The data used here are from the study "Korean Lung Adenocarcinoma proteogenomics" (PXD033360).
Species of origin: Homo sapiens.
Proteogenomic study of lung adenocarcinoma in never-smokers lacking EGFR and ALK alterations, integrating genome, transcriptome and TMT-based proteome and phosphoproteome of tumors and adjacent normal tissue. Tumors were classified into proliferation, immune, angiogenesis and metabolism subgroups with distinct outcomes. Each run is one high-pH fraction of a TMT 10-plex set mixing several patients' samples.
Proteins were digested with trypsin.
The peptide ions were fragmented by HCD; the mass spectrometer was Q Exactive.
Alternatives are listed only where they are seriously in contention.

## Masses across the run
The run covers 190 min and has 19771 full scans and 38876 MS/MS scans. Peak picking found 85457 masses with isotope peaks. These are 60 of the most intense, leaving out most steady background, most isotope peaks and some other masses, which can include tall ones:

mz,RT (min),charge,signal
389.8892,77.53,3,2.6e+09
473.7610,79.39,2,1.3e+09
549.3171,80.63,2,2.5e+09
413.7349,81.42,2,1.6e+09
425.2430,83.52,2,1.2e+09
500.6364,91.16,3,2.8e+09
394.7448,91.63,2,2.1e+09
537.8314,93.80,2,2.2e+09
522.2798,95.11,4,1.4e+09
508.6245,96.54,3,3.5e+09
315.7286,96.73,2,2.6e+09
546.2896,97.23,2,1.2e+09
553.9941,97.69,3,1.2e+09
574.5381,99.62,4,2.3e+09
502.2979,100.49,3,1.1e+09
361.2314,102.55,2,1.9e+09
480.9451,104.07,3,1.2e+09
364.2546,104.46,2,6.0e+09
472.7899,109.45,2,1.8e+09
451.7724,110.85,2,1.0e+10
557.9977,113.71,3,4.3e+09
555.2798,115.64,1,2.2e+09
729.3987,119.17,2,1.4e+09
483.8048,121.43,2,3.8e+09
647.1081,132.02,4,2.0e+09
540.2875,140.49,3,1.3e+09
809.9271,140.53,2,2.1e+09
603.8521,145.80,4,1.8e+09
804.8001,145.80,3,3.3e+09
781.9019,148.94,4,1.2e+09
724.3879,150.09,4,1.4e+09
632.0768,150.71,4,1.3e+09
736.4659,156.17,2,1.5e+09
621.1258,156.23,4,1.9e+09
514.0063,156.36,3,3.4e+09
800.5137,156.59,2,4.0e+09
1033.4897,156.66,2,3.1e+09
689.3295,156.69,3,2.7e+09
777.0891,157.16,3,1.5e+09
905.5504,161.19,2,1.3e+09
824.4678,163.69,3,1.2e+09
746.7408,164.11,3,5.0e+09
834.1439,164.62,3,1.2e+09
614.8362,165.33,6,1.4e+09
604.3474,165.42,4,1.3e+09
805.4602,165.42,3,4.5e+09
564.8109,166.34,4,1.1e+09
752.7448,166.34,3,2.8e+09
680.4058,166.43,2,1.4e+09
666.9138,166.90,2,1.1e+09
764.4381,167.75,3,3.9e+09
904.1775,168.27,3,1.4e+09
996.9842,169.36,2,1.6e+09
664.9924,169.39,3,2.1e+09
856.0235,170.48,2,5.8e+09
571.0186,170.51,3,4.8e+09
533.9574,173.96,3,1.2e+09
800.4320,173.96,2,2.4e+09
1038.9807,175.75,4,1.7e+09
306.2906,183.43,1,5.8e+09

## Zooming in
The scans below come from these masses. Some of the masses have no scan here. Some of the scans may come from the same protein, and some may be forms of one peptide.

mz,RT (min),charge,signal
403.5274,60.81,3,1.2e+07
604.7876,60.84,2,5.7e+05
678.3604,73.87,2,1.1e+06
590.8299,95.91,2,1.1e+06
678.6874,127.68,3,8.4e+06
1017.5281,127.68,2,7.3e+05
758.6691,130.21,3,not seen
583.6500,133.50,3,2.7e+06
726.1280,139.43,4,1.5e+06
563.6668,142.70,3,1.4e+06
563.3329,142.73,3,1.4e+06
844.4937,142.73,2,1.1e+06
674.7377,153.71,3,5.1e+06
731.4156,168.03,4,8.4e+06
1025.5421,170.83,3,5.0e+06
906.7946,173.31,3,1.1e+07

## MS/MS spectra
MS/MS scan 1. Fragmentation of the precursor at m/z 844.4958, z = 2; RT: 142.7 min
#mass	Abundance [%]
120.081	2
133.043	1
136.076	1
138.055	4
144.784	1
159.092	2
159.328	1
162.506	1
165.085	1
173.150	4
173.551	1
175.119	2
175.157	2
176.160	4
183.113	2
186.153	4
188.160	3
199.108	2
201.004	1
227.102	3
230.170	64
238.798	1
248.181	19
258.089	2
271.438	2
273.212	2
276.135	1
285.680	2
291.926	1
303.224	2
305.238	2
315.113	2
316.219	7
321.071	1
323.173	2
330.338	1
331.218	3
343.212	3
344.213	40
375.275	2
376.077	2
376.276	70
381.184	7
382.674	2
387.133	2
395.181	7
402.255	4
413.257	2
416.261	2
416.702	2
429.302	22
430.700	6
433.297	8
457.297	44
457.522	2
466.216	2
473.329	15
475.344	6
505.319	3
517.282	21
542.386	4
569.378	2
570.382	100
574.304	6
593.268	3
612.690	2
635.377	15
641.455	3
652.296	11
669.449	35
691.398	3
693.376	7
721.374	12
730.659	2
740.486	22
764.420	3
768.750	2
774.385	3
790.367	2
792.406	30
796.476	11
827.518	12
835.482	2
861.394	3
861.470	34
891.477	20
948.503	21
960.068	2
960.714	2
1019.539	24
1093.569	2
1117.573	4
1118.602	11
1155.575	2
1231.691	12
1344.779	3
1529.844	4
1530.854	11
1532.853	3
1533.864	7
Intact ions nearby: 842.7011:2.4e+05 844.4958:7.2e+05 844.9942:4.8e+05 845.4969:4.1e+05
Explained peaks: 376.276 [y1 +K[TMT6plex]], 475.344 [y2 +V], 635.377 [y3 +C[Carbamidomethyl]], 764.420 [y4 +E], 861.470 [y5 +P], 948.503 [y6 +S], 1019.539 [y7 +A], 1118.602 [y8 +V], 1231.691 [y9 +L], 1344.779 [y10 +I], 344.213 [b1 +[TMT6plex]-N], 457.297 [b2 +I], 570.382 [b3 +L], 669.449 [b4 +V], 740.486 [b5 +A], 827.518 [b6 +S], 316.219 [a1], 429.302 [a2], 542.386 [a3], 641.455 [a4], 835.482 [p-H2O++], 199.108 [internal-PE-CO], 227.102 [internal-PE], 387.133 [internal-PEC[Carbamidomethyl]], 133.043 [Imm-C(cam)], 230.170 [tag ion]
Top hit: [TMT6plex]-NILVASPEC[Carbamidomethyl]VK[TMT6plex]
Posterior probability: 99%
Source protein: Protein-tyrosine kinase 2-beta (PTK2B, Q14289)

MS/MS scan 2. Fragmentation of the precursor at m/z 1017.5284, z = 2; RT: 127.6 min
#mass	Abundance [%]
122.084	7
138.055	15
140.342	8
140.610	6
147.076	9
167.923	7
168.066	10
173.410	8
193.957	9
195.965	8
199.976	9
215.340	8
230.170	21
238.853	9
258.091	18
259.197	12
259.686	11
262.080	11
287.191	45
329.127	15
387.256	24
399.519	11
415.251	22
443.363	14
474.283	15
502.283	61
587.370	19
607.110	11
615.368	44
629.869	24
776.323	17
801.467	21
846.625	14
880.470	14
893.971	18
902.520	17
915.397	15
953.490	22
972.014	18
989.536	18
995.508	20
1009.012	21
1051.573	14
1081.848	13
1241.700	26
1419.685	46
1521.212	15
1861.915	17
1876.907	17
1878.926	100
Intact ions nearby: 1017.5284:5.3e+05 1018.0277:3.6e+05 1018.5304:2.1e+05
Explained peaks: 147.076 [y1 +Q], 776.323 [y7], 1419.685 [y13], 287.191 [b1 +[TMT6plex]-G], 415.251 [b2 +Q], 502.283 [b3 +S], 615.368 [b4 +I], 801.467 [b6 +SV], 902.520 [b7 +T], 989.536 [b8 +S], 629.869 [b10++ +IR], 893.971 [b15++], 915.397 [y8-NH3], 1241.700 [b10-NH3], 259.197 [a1], 387.256 [a2], 474.283 [a3], 587.370 [a4], 1009.012 [p-NH3++], 258.091 [internal-PC[Carbamidomethyl]], 329.127 [internal-PC[Carbamidomethyl]A], 230.170 [tag ion]
Top hit: [TMT6plex]-GQSISVTSIRPC[Carbamidomethyl]AAETQ
Posterior probability: 99%
Source protein: Complement component C7 (C7, P10643)

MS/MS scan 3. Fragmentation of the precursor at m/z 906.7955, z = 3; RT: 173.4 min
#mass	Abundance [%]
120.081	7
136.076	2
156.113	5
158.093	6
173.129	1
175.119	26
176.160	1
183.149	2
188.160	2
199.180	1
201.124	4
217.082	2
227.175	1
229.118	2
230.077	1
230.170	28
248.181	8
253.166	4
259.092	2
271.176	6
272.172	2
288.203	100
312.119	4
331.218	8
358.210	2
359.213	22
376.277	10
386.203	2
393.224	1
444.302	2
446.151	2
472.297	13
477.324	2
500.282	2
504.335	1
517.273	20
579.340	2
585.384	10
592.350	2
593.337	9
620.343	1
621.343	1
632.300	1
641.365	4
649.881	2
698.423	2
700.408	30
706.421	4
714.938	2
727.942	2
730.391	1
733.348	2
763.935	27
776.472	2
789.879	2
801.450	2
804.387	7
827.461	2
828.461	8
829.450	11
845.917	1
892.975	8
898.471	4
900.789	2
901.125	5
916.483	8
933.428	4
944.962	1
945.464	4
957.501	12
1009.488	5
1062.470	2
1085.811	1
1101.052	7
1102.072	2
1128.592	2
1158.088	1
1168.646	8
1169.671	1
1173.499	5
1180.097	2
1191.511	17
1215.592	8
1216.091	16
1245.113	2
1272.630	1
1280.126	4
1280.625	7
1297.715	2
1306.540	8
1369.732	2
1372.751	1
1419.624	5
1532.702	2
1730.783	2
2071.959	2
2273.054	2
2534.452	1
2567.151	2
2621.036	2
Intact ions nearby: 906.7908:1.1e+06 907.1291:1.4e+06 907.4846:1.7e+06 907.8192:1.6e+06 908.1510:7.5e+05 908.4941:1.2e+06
Explained peaks: 175.119 [y1 +R], 288.203 [y2 +L], 517.273 [y4 +ND], 632.300 [y5 +D], 733.348 [y6 +T], 804.387 [y7 +A], 933.428 [y8 +E], 1062.470 [y9 +E], 1191.511 [y10 +E], 1306.540 [y11 +D], 1419.624 [y12 +L], 1532.702 [y13 +L], 944.962 [y16++ +SLR], 1009.488 [y17++ +E], 359.213 [b1 +[TMT6plex]-E], 472.297 [b2 +I], 585.384 [b3 +L], 700.408 [b4 +D], 829.450 [b5 +E], 916.483 [b6 +S], 593.337 [b8++ +LR], 649.881 [b9++ +L], 706.421 [b10++ +L], 763.935 [b11++ +D], 828.461 [b12++ +E], 892.975 [b13++ +E], 957.501 [b14++ +E], 1101.052 [b17++ +ATD], 1215.592 [b19++ +ND], 158.093 [y1-NH3], 271.176 [y2-NH3], 386.203 [y3-NH3], 1173.499 [y10-H2O], 898.471 [b6-H2O], 1168.646 [b8-NH3], 641.365 [b9-NH3++], 331.218 [a1], 444.302 [a2], 801.450 [a5], 900.789 [p-NH3+++], 173.129 [internal-SL-CO], 199.180 [internal-IL-CO], 201.124 [internal-SL], 217.082 [internal-ES], 227.175 [internal-IL], 229.118 [internal-LD], 230.077 [internal-DN], 259.092 [internal-EE], 446.151 [internal-TDND], 230.170 [tag ion], 901.125 [p-NH3+++ isotope], 945.464 [y16++ isotope], 1216.091 [b19++ isotope]
Top hit: [TMT6plex]-EILDESLRLLDEEEATDNDLR isolated at M+1
Posterior probability: 99%
Source protein: Programmed cell death 6-interacting protein (PDCD6IP, Q8WUM4)

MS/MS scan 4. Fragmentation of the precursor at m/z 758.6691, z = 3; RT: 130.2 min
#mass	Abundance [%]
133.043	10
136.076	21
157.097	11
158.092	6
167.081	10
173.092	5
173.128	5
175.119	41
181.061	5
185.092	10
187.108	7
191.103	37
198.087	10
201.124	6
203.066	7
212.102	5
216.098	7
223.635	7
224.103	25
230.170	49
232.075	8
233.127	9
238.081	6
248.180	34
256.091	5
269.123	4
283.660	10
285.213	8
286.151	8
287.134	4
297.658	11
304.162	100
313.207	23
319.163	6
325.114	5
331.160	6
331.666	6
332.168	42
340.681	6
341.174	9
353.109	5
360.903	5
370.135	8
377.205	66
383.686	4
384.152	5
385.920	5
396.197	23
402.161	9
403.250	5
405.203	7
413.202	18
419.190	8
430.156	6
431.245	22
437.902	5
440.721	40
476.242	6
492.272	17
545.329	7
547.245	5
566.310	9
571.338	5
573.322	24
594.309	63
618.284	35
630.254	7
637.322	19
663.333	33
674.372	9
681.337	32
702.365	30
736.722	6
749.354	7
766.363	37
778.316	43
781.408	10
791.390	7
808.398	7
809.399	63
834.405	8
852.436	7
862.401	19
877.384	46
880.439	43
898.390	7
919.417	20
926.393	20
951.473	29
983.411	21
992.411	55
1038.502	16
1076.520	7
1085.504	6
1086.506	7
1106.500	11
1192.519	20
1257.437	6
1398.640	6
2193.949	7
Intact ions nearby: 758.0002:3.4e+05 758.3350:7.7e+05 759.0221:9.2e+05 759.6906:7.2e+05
Explained peaks: 175.119 [y1 +R], 304.162 [y2 +E], 419.190 [y3 +D], 547.245 [y4 +Q], 618.284 [y5 +A], 778.316 [y6 +C[Carbamidomethyl]], 877.384 [y7 +V], 992.411 [y8 +D], 1192.519 [y10 +SL], 377.205 [b1 +[TMT6plex]-M[Oxidation]], 637.322 [b3 +PY], 766.363 [b4 +E], 926.393 [b5 +C[Carbamidomethyl]], 983.411 [b6 +G], 158.092 [y1-NH3], 286.151 [y2-H2O], 287.134 [y2-NH3], 402.161 [y3-NH3], 573.322 [b3-CH4SO], 702.365 [b4-CH4SO], 862.401 [b5-CH4SO], 919.417 [b6-CH4SO], 413.202 [internal-PSLD], 133.043 [Imm-C(cam)], 136.076 [Imm-Y], 230.170 [tag ion]
Top hit: [TMT6plex]-M[Oxidation]PYEC[Carbamidomethyl]GPSLDVC[Carbamidomethyl]AQDER isolated at M+2
Posterior probability: 99%
Source protein: Complement component C7 (C7, P10643)

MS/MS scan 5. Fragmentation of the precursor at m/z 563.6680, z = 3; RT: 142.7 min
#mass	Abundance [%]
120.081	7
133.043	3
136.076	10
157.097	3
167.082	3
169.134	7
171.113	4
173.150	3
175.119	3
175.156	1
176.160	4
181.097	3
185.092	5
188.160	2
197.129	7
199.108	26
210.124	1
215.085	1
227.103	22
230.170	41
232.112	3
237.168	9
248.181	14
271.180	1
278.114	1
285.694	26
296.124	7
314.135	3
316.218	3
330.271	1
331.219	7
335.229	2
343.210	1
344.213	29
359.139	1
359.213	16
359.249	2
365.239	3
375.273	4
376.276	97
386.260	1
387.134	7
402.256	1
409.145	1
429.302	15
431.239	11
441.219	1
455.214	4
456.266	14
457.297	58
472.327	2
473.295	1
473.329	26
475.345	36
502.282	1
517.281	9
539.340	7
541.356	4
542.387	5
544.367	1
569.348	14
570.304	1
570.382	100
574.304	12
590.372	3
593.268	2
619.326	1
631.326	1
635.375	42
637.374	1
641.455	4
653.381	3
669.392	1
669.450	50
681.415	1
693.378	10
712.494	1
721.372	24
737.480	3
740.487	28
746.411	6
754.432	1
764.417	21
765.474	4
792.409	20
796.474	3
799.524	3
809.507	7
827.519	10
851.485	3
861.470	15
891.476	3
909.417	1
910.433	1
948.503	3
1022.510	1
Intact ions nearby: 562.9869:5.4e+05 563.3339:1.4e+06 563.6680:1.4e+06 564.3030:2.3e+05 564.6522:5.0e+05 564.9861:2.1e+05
Explained peaks: 376.276 [y1 +K[TMT6plex]], 475.345 [y2 +V], 635.375 [y3 +C[Carbamidomethyl]], 764.417 [y4 +E], 861.470 [y5 +P], 431.239 [y5++], 948.503 [y6 +S], 344.213 [b1 +[TMT6plex]-N], 457.297 [b2 +I], 570.382 [b3 +L], 669.450 [b4 +V], 740.487 [b5 +A], 827.519 [b6 +S], 359.249 [y1-NH3], 746.411 [y4-H2O], 809.507 [b6-H2O], 316.218 [a1], 429.302 [a2], 542.387 [a3], 641.455 [a4], 712.494 [a5], 799.524 [a6], 157.097 [internal-SP-CO], 167.082 [internal-SP-H2O], 171.113 [internal-VA], 185.092 [internal-SP], 199.108 [internal-PE-CO], 227.103 [internal-PE], 296.124 [internal-SPE-H2O], 314.135 [internal-SPE], 387.134 [internal-PEC[Carbamidomethyl]], 133.043 [Imm-C(cam)], 230.170 [tag ion]
Top hit: [TMT6plex]-NILVASPEC[Carbamidomethyl]VK[TMT6plex] isolated at M+1
Posterior probability: 99%
Source protein: Protein-tyrosine kinase 2-beta (PTK2B, Q14289)

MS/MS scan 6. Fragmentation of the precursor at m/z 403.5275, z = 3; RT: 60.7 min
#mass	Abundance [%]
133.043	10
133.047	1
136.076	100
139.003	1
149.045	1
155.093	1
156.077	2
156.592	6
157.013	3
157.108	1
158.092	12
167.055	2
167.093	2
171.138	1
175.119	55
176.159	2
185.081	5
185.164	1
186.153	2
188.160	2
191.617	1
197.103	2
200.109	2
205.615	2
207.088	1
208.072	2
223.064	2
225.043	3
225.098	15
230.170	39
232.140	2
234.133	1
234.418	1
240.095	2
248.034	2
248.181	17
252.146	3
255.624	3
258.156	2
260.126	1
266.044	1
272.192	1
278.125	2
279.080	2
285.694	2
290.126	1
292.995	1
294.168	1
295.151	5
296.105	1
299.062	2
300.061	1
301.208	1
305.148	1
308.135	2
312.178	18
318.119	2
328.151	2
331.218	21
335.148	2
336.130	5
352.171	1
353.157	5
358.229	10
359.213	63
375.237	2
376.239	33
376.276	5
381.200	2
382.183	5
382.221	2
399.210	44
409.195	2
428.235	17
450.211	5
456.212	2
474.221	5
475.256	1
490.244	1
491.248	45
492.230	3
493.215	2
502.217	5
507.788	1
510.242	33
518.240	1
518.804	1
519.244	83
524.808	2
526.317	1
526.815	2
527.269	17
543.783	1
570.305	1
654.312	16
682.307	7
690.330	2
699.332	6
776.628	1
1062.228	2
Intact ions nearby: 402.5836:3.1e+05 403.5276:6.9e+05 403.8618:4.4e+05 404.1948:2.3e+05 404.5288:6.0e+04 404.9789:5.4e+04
Explained peaks: 175.119 [y1 +R], 312.178 [y2 +H], 156.592 [y2++], 399.210 [y3 +S], 200.109 [y3++], 527.269 [y4 +Q], 690.330 [y5 +Y], 359.213 [b1 +[TMT6plex]-E], 519.244 [b2 +C[Carbamidomethyl]], 682.307 [b3 +Y], 157.108 [y1-H2O], 158.092 [y1-NH3], 294.168 [y2-H2O], 295.151 [y2-NH3], 381.200 [y3-H2O], 382.183 [y3-NH3], 510.242 [y4-NH3], 255.624 [y4-NH3++], 331.218 [a1], 491.248 [a2], 654.312 [a3], 197.103 [internal-SH-CO], 207.088 [internal-SH-H2O], 225.098 [internal-SH], 335.148 [internal-QSH-H2O], 353.157 [internal-QSH], 133.043 [Imm-C(cam)], 136.076 [Imm-Y], 230.170 [tag ion]
Top hit: [TMT6plex]-EC[Carbamidomethyl]YQSHR
Posterior probability: 99%
Source protein: Programmed cell death 6-interacting protein (PDCD6IP, Q8WUM4)

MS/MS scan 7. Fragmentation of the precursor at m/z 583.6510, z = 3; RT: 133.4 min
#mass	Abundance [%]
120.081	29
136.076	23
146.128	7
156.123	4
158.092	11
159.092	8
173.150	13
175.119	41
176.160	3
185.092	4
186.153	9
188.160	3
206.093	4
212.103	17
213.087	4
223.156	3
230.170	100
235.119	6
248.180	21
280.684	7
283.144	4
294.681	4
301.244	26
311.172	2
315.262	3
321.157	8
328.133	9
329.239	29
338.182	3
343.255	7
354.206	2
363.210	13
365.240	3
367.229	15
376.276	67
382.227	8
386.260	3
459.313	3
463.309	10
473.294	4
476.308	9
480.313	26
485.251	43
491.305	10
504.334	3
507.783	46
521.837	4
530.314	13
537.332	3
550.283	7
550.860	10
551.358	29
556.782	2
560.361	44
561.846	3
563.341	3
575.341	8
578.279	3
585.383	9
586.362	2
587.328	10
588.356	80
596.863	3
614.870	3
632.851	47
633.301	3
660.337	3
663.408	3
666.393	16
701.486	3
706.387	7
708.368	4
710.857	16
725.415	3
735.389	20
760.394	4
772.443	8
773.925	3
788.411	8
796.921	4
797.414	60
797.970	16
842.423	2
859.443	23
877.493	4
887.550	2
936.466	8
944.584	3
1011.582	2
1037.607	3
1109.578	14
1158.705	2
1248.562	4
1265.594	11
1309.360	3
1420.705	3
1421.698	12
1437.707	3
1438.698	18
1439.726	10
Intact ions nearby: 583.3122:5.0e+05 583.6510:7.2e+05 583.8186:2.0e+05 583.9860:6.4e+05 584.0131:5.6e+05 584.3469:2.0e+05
Explained peaks: 175.119 [y1 +R], 338.182 [y2 +Y], 485.251 [y3 +F], 507.783 [y6++ +GK[TMT6plex]D], 1420.705 [y10], 710.857 [y10++], 329.239 [b1 +[TMT6plex]-V], 476.308 [b2 +F], 563.341 [b3 +S], 735.389 [b5 +GD], 575.341 [b7++ +GK[TMT6plex]], 632.851 [b8++ +D], 706.387 [b9++ +F], 158.092 [y1-NH3], 321.157 [y2-NH3], 556.782 [y7-NH3++], 301.244 [a1], 530.314 [internal-DGK[TMT6plex]], 120.081 [Imm-F], 136.076 [Imm-Y], 230.170 [tag ion]
Top hit: [TMT6plex]-VFSGDGK[TMT6plex]DFYR
Posterior probability: 99%
Source protein: Complement component C7 (C7, P10643)

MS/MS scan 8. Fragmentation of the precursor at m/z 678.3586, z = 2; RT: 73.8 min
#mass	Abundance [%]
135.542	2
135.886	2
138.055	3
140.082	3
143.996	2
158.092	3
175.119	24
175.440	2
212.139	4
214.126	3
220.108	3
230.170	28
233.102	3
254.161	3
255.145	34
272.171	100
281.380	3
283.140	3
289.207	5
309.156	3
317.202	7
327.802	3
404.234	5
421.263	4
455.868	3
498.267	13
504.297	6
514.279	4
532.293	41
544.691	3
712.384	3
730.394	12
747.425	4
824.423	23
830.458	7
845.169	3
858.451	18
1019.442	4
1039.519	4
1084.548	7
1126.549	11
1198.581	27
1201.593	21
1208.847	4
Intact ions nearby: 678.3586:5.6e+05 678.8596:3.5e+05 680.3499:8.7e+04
Explained peaks: 175.119 [y1 +R], 272.171 [y2 +P], 498.267 [y4 +PE], 824.423 [y7 +PTQ], 1039.519 [y9 +SQ], 317.202 [b1 +[TMT6plex]-S], 404.234 [b2 +S], 532.293 [b3 +Q], 730.394 [b5 +PT], 858.451 [b6 +Q], 1084.548 [b8 +PE], 158.092 [y1-NH3], 254.161 [y2-H2O], 255.145 [y2-NH3], 514.279 [b3-H2O], 712.384 [b5-H2O], 289.207 [a1], 504.297 [a3], 830.458 [a6], 230.170 [tag ion]
Top hit: [TMT6plex]-SSQPTQPEPR
Posterior probability: 99%
Source protein: Sterol regulatory element-binding protein cleavage-activating protein (SCAP, Q12770)

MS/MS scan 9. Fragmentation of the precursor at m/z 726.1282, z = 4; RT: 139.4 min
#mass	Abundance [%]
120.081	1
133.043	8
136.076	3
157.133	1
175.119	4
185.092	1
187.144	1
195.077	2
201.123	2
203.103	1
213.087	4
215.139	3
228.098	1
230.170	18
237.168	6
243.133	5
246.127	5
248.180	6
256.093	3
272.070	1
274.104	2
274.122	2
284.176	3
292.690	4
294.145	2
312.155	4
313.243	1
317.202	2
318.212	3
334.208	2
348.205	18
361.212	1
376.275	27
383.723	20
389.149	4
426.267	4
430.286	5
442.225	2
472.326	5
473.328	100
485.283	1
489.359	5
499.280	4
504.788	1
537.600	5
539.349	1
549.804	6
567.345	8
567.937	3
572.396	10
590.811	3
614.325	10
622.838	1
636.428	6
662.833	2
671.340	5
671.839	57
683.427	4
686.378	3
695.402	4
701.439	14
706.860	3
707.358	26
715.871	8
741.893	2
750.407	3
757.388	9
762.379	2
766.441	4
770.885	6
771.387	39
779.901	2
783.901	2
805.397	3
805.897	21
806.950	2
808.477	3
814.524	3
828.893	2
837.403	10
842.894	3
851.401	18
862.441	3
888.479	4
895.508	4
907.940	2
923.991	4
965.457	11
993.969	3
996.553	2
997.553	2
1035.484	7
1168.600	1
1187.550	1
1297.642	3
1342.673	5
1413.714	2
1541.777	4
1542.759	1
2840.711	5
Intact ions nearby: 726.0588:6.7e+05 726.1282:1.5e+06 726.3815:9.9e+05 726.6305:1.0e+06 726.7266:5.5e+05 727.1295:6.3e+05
Explained peaks: 376.275 [y1 +K[TMT6plex]], 473.328 [y2 +P], 237.168 [y2++], 572.396 [y3 +V], 701.439 [y4 +E], 814.524 [y5 +I], 997.553 [b4], 499.280 [b4++], 549.804 [b5++ +T], 614.325 [b6++ +E], 1342.673 [b7 +D], 671.839 [b7++], 1413.714 [b8 +A], 707.358 [b8++], 1541.777 [b9 +Q], 771.387 [b9++], 851.401 [b10++ +C[Carbamidomethyl]], 907.940 [b11++ +I], 965.457 [b12++ +D], 993.969 [b13++ +G], 683.427 [y4-H2O], 662.833 [b7-H2O++], 762.379 [b9-H2O++], 842.894 [b10-NH3++], 1035.484 [b14-H2O++], 187.144 [internal-TI-CO], 215.139 [internal-TI], 243.133 [internal-IE], 246.127 [internal-C[Carbamidomethyl]I-CO], 256.093 [internal-DGT-H2O], 274.104 [internal-DGT], 274.122 [internal-C[Carbamidomethyl]I], 389.149 [internal-C[Carbamidomethyl]ID], 133.043 [Imm-C(cam)], 136.076 [Imm-Y], 230.170 [tag ion]
Top hit: [TMT6plex]-K[TMT6plex]C[Carbamidomethyl]SYTEDAQC[Carbamidomethyl]IDGTIEVPK[TMT6plex]
Posterior probability: 99%
Source protein: Beta-2-glycoprotein 1 (APOH, P02749)

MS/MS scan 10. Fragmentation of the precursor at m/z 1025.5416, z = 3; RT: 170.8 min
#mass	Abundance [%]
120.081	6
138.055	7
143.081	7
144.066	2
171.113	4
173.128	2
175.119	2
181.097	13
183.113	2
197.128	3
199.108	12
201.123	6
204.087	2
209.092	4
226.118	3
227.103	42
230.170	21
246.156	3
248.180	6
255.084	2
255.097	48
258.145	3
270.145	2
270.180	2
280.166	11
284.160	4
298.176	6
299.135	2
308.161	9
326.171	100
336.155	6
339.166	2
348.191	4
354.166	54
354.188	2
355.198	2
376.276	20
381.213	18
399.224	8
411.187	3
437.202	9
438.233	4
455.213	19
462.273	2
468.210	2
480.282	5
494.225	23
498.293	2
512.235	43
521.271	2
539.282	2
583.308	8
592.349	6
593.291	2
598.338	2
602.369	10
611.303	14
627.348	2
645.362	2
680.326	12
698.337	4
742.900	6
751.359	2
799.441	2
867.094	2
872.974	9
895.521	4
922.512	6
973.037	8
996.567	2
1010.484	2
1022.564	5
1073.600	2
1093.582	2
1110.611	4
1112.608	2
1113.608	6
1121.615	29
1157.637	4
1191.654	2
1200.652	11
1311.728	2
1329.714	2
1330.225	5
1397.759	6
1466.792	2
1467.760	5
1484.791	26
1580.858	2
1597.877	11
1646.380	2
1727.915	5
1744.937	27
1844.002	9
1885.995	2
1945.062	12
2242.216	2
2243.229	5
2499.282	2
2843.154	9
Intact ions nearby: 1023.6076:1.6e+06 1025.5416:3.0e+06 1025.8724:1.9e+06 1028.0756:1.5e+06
Explained peaks: 376.276 [y1 +K[TMT6plex]], 592.349 [y3 +SE], 895.521 [y5 +FR], 996.567 [y6 +T], 1110.611 [y7 +N], 1397.759 [y10 +SSL], 1484.791 [y11 +S], 742.900 [y11++], 1597.877 [y12 +I], 799.441 [y12++], 1744.937 [y13 +F], 872.974 [y13++], 1844.002 [y14 +V], 922.512 [y14++], 1945.062 [y15 +T], 973.037 [y15++], 1022.564 [y16++ +V], 2242.216 [y18 +PT], 1121.615 [y18++], 1200.652 [y20++ +SA], 1093.582 [y7-NH3], 1466.792 [y11-H2O], 1467.760 [y11-NH3], 1580.858 [y12-NH3], 1727.915 [y13-NH3], 1112.608 [y18-H2O++], 1191.654 [y20-H2O++], 255.097 [b2-CH4SO], 354.166 [b3-CH4SO], 455.213 [b4-CH4SO], 512.235 [b5-CH4SO], 611.303 [b6-CH4SO], 698.337 [b7-CH4SO], 258.145 [internal-VTG], 270.145 [internal-APT], 280.166 [internal-PTV-H2O], 298.176 [internal-PTV], 348.191 [internal-TVF], 355.198 [internal-VSAP], 399.224 [internal-PTVT], 498.293 [internal-PTVTV], 645.362 [internal-PTVTVF], 120.081 [Imm-F], 230.170 [tag ion], 2243.229 [y18 isotope]
Top hit: [Acetyl]-M[Oxidation]EVTGVSAPTVTVFISSSLNTFRSEK[TMT6plex]
Posterior probability: 90%
Source protein: Tubulin-folding cofactor B (TBCB, Q99426)

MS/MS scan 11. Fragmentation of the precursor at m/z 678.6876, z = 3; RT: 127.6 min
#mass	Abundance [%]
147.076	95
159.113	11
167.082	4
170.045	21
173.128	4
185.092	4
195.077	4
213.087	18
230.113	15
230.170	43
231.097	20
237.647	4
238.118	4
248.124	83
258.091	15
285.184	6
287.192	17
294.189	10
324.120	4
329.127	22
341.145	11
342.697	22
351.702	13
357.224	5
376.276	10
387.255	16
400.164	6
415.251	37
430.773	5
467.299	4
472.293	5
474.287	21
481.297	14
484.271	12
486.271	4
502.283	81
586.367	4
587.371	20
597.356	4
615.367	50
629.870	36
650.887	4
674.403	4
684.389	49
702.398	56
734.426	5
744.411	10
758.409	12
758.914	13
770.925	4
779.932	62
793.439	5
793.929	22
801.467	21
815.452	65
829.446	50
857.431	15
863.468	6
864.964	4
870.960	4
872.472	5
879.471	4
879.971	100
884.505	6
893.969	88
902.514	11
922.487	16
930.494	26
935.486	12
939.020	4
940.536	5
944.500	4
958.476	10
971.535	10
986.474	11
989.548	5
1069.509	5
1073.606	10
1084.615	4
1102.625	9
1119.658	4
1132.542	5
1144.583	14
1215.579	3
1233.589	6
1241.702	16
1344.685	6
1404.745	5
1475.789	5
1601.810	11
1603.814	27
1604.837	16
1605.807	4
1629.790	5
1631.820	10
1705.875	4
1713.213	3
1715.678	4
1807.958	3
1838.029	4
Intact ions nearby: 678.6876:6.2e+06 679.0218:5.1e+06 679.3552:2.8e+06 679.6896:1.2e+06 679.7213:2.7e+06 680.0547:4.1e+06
The same neutral mass as scan 2, in a different charge state and at about the same time. Recurring here: that scan's b3, b4, b6, b7, b8, b10++, b15++ and y1.
Explained peaks: 147.076 [y1 +Q], 248.124 [y2 +T], 1132.542 [y10], 1233.589 [y11 +T], 287.192 [b1 +[TMT6plex]-G], 415.251 [b2 +Q], 502.283 [b3 +S], 615.367 [b4 +I], 702.398 [b5 +S], 801.467 [b6 +V], 902.514 [b7 +T], 989.548 [b8 +S], 1102.625 [b9 +I], 629.870 [b10++ +R], 758.409 [b12++ +PC[Carbamidomethyl]], 793.929 [b13++ +A], 829.446 [b14++ +A], 893.969 [b15++ +E], 944.500 [b16++ +T], 230.113 [y2-H2O], 231.097 [y2-NH3], 1215.579 [y11-H2O], 484.271 [b3-H2O], 597.356 [b4-H2O], 684.389 [b5-H2O], 884.505 [b7-H2O], 971.535 [b8-H2O], 1084.615 [b9-H2O], 1241.702 [b10-NH3], 935.486 [b16-H2O++], 387.255 [a2], 474.287 [a3], 587.371 [a4], 674.403 [a5], 258.091 [internal-PC[Carbamidomethyl]], 329.127 [internal-PC[Carbamidomethyl]A], 357.224 [internal-SIR], 400.164 [internal-PC[Carbamidomethyl]AA], 230.170 [tag ion], 758.914 [b12++ isotope]
Top hit: [TMT6plex]-GQSISVTSIRPC[Carbamidomethyl]AAETQ
Posterior probability: 99%
Source protein: Complement component C7 (C7, P10643)

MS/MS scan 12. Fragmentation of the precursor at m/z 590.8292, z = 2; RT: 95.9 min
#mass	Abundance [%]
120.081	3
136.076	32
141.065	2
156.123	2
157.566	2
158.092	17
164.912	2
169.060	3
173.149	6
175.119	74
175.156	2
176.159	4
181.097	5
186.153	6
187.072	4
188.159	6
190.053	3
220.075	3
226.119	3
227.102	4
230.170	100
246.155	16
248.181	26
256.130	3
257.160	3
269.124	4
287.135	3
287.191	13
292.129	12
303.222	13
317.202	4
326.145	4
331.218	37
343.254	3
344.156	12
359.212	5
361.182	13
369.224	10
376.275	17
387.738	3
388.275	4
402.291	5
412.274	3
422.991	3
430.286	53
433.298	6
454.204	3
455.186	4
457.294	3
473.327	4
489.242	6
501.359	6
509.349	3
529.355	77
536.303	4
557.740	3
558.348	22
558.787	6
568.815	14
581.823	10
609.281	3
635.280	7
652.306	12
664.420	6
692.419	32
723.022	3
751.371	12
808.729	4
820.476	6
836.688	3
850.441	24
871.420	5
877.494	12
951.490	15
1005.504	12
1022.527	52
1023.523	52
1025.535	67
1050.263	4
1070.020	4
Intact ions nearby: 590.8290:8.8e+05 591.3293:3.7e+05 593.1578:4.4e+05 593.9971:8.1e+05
Explained peaks: 175.119 [y1 +R], 361.182 [y3 +GE], 489.242 [y4 +Q], 652.306 [y5 +Y], 751.371 [y6 +V], 850.441 [y7 +V], 331.218 [b1 +[TMT6plex]-T], 430.286 [b2 +V], 529.355 [b3 +V], 692.419 [b4 +Y], 820.476 [b5 +Q], 877.494 [b6 +G], 158.092 [y1-NH3], 287.135 [y2-NH3], 344.156 [y3-NH3], 635.280 [y5-NH3], 412.274 [b2-H2O], 303.222 [a1], 402.291 [a2], 501.359 [a3], 664.420 [a4], 581.823 [p-H2O++], 169.060 [internal-GE-H2O], 187.072 [internal-GE], 292.129 [internal-YQ], 136.076 [Imm-Y], 230.170 [tag ion]
Top hit: [TMT6plex]-TVVYQGER
Posterior probability: 99%
Source protein: Beta-2-glycoprotein 1 (APOH, P02749)

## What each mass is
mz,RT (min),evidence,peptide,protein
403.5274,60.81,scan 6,[TMT6plex]-EC[Carbamidomethyl]YQSHR,PDCD6IP
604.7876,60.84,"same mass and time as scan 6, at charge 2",[TMT6plex]-EC[Carbamidomethyl]YQSHR,PDCD6IP
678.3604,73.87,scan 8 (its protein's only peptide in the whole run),[TMT6plex]-SSQPTQPEPR,SCAP (rests on one peptide)
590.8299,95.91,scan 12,[TMT6plex]-TVVYQGER,APOH
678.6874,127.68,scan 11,[TMT6plex]-GQSISVTSIRPC[Carbamidomethyl]AAETQ,C7
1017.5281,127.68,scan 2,[TMT6plex]-GQSISVTSIRPC[Carbamidomethyl]AAETQ,C7
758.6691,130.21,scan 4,[TMT6plex]-M[Oxidation]PYEC[Carbamidomethyl]GPSLDVC[Carbamidomethyl]AQDER isolated at M+2,C7
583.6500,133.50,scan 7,[TMT6plex]-VFSGDGK[TMT6plex]DFYR,C7
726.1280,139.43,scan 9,[TMT6plex]-K[TMT6plex]C[Carbamidomethyl]SYTEDAQC[Carbamidomethyl]IDGTIEVPK[TMT6plex],APOH
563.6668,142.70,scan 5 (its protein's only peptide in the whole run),[TMT6plex]-NILVASPEC[Carbamidomethyl]VK[TMT6plex] isolated at M+1,PTK2B (rests on one peptide)
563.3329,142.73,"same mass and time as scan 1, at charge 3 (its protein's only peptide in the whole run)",[TMT6plex]-NILVASPEC[Carbamidomethyl]VK[TMT6plex],PTK2B (rests on one peptide)
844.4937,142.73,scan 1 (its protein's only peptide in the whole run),[TMT6plex]-NILVASPEC[Carbamidomethyl]VK[TMT6plex],PTK2B (rests on one peptide)
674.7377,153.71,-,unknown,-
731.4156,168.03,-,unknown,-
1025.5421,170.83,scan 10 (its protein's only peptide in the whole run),[Acetyl]-M[Oxidation]EVTGVSAPTVTVFISSSLNTFRSEK[TMT6plex],TBCB (rests on one peptide)
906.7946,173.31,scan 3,[TMT6plex]-EILDESLRLLDEEEATDNDLR isolated at M+1,PDCD6IP

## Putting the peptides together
- Scans 2, 4, 7 and 11: 3 peptides of Complement component C7 (C7, P10643). These scans cover residues 168-178, 717-733 and 827-843 of its 843 residues.
- Scans 3 and 6: 2 peptides of Programmed cell death 6-interacting protein (PDCD6IP, Q8WUM4). These scans cover residues 449-469 and 511-517 of its 868 residues.
- Scans 9 and 12: 2 peptides of Beta-2-glycoprotein 1 (APOH, P02749). These scans cover residues 272-279 and 306-324 of its 345 residues.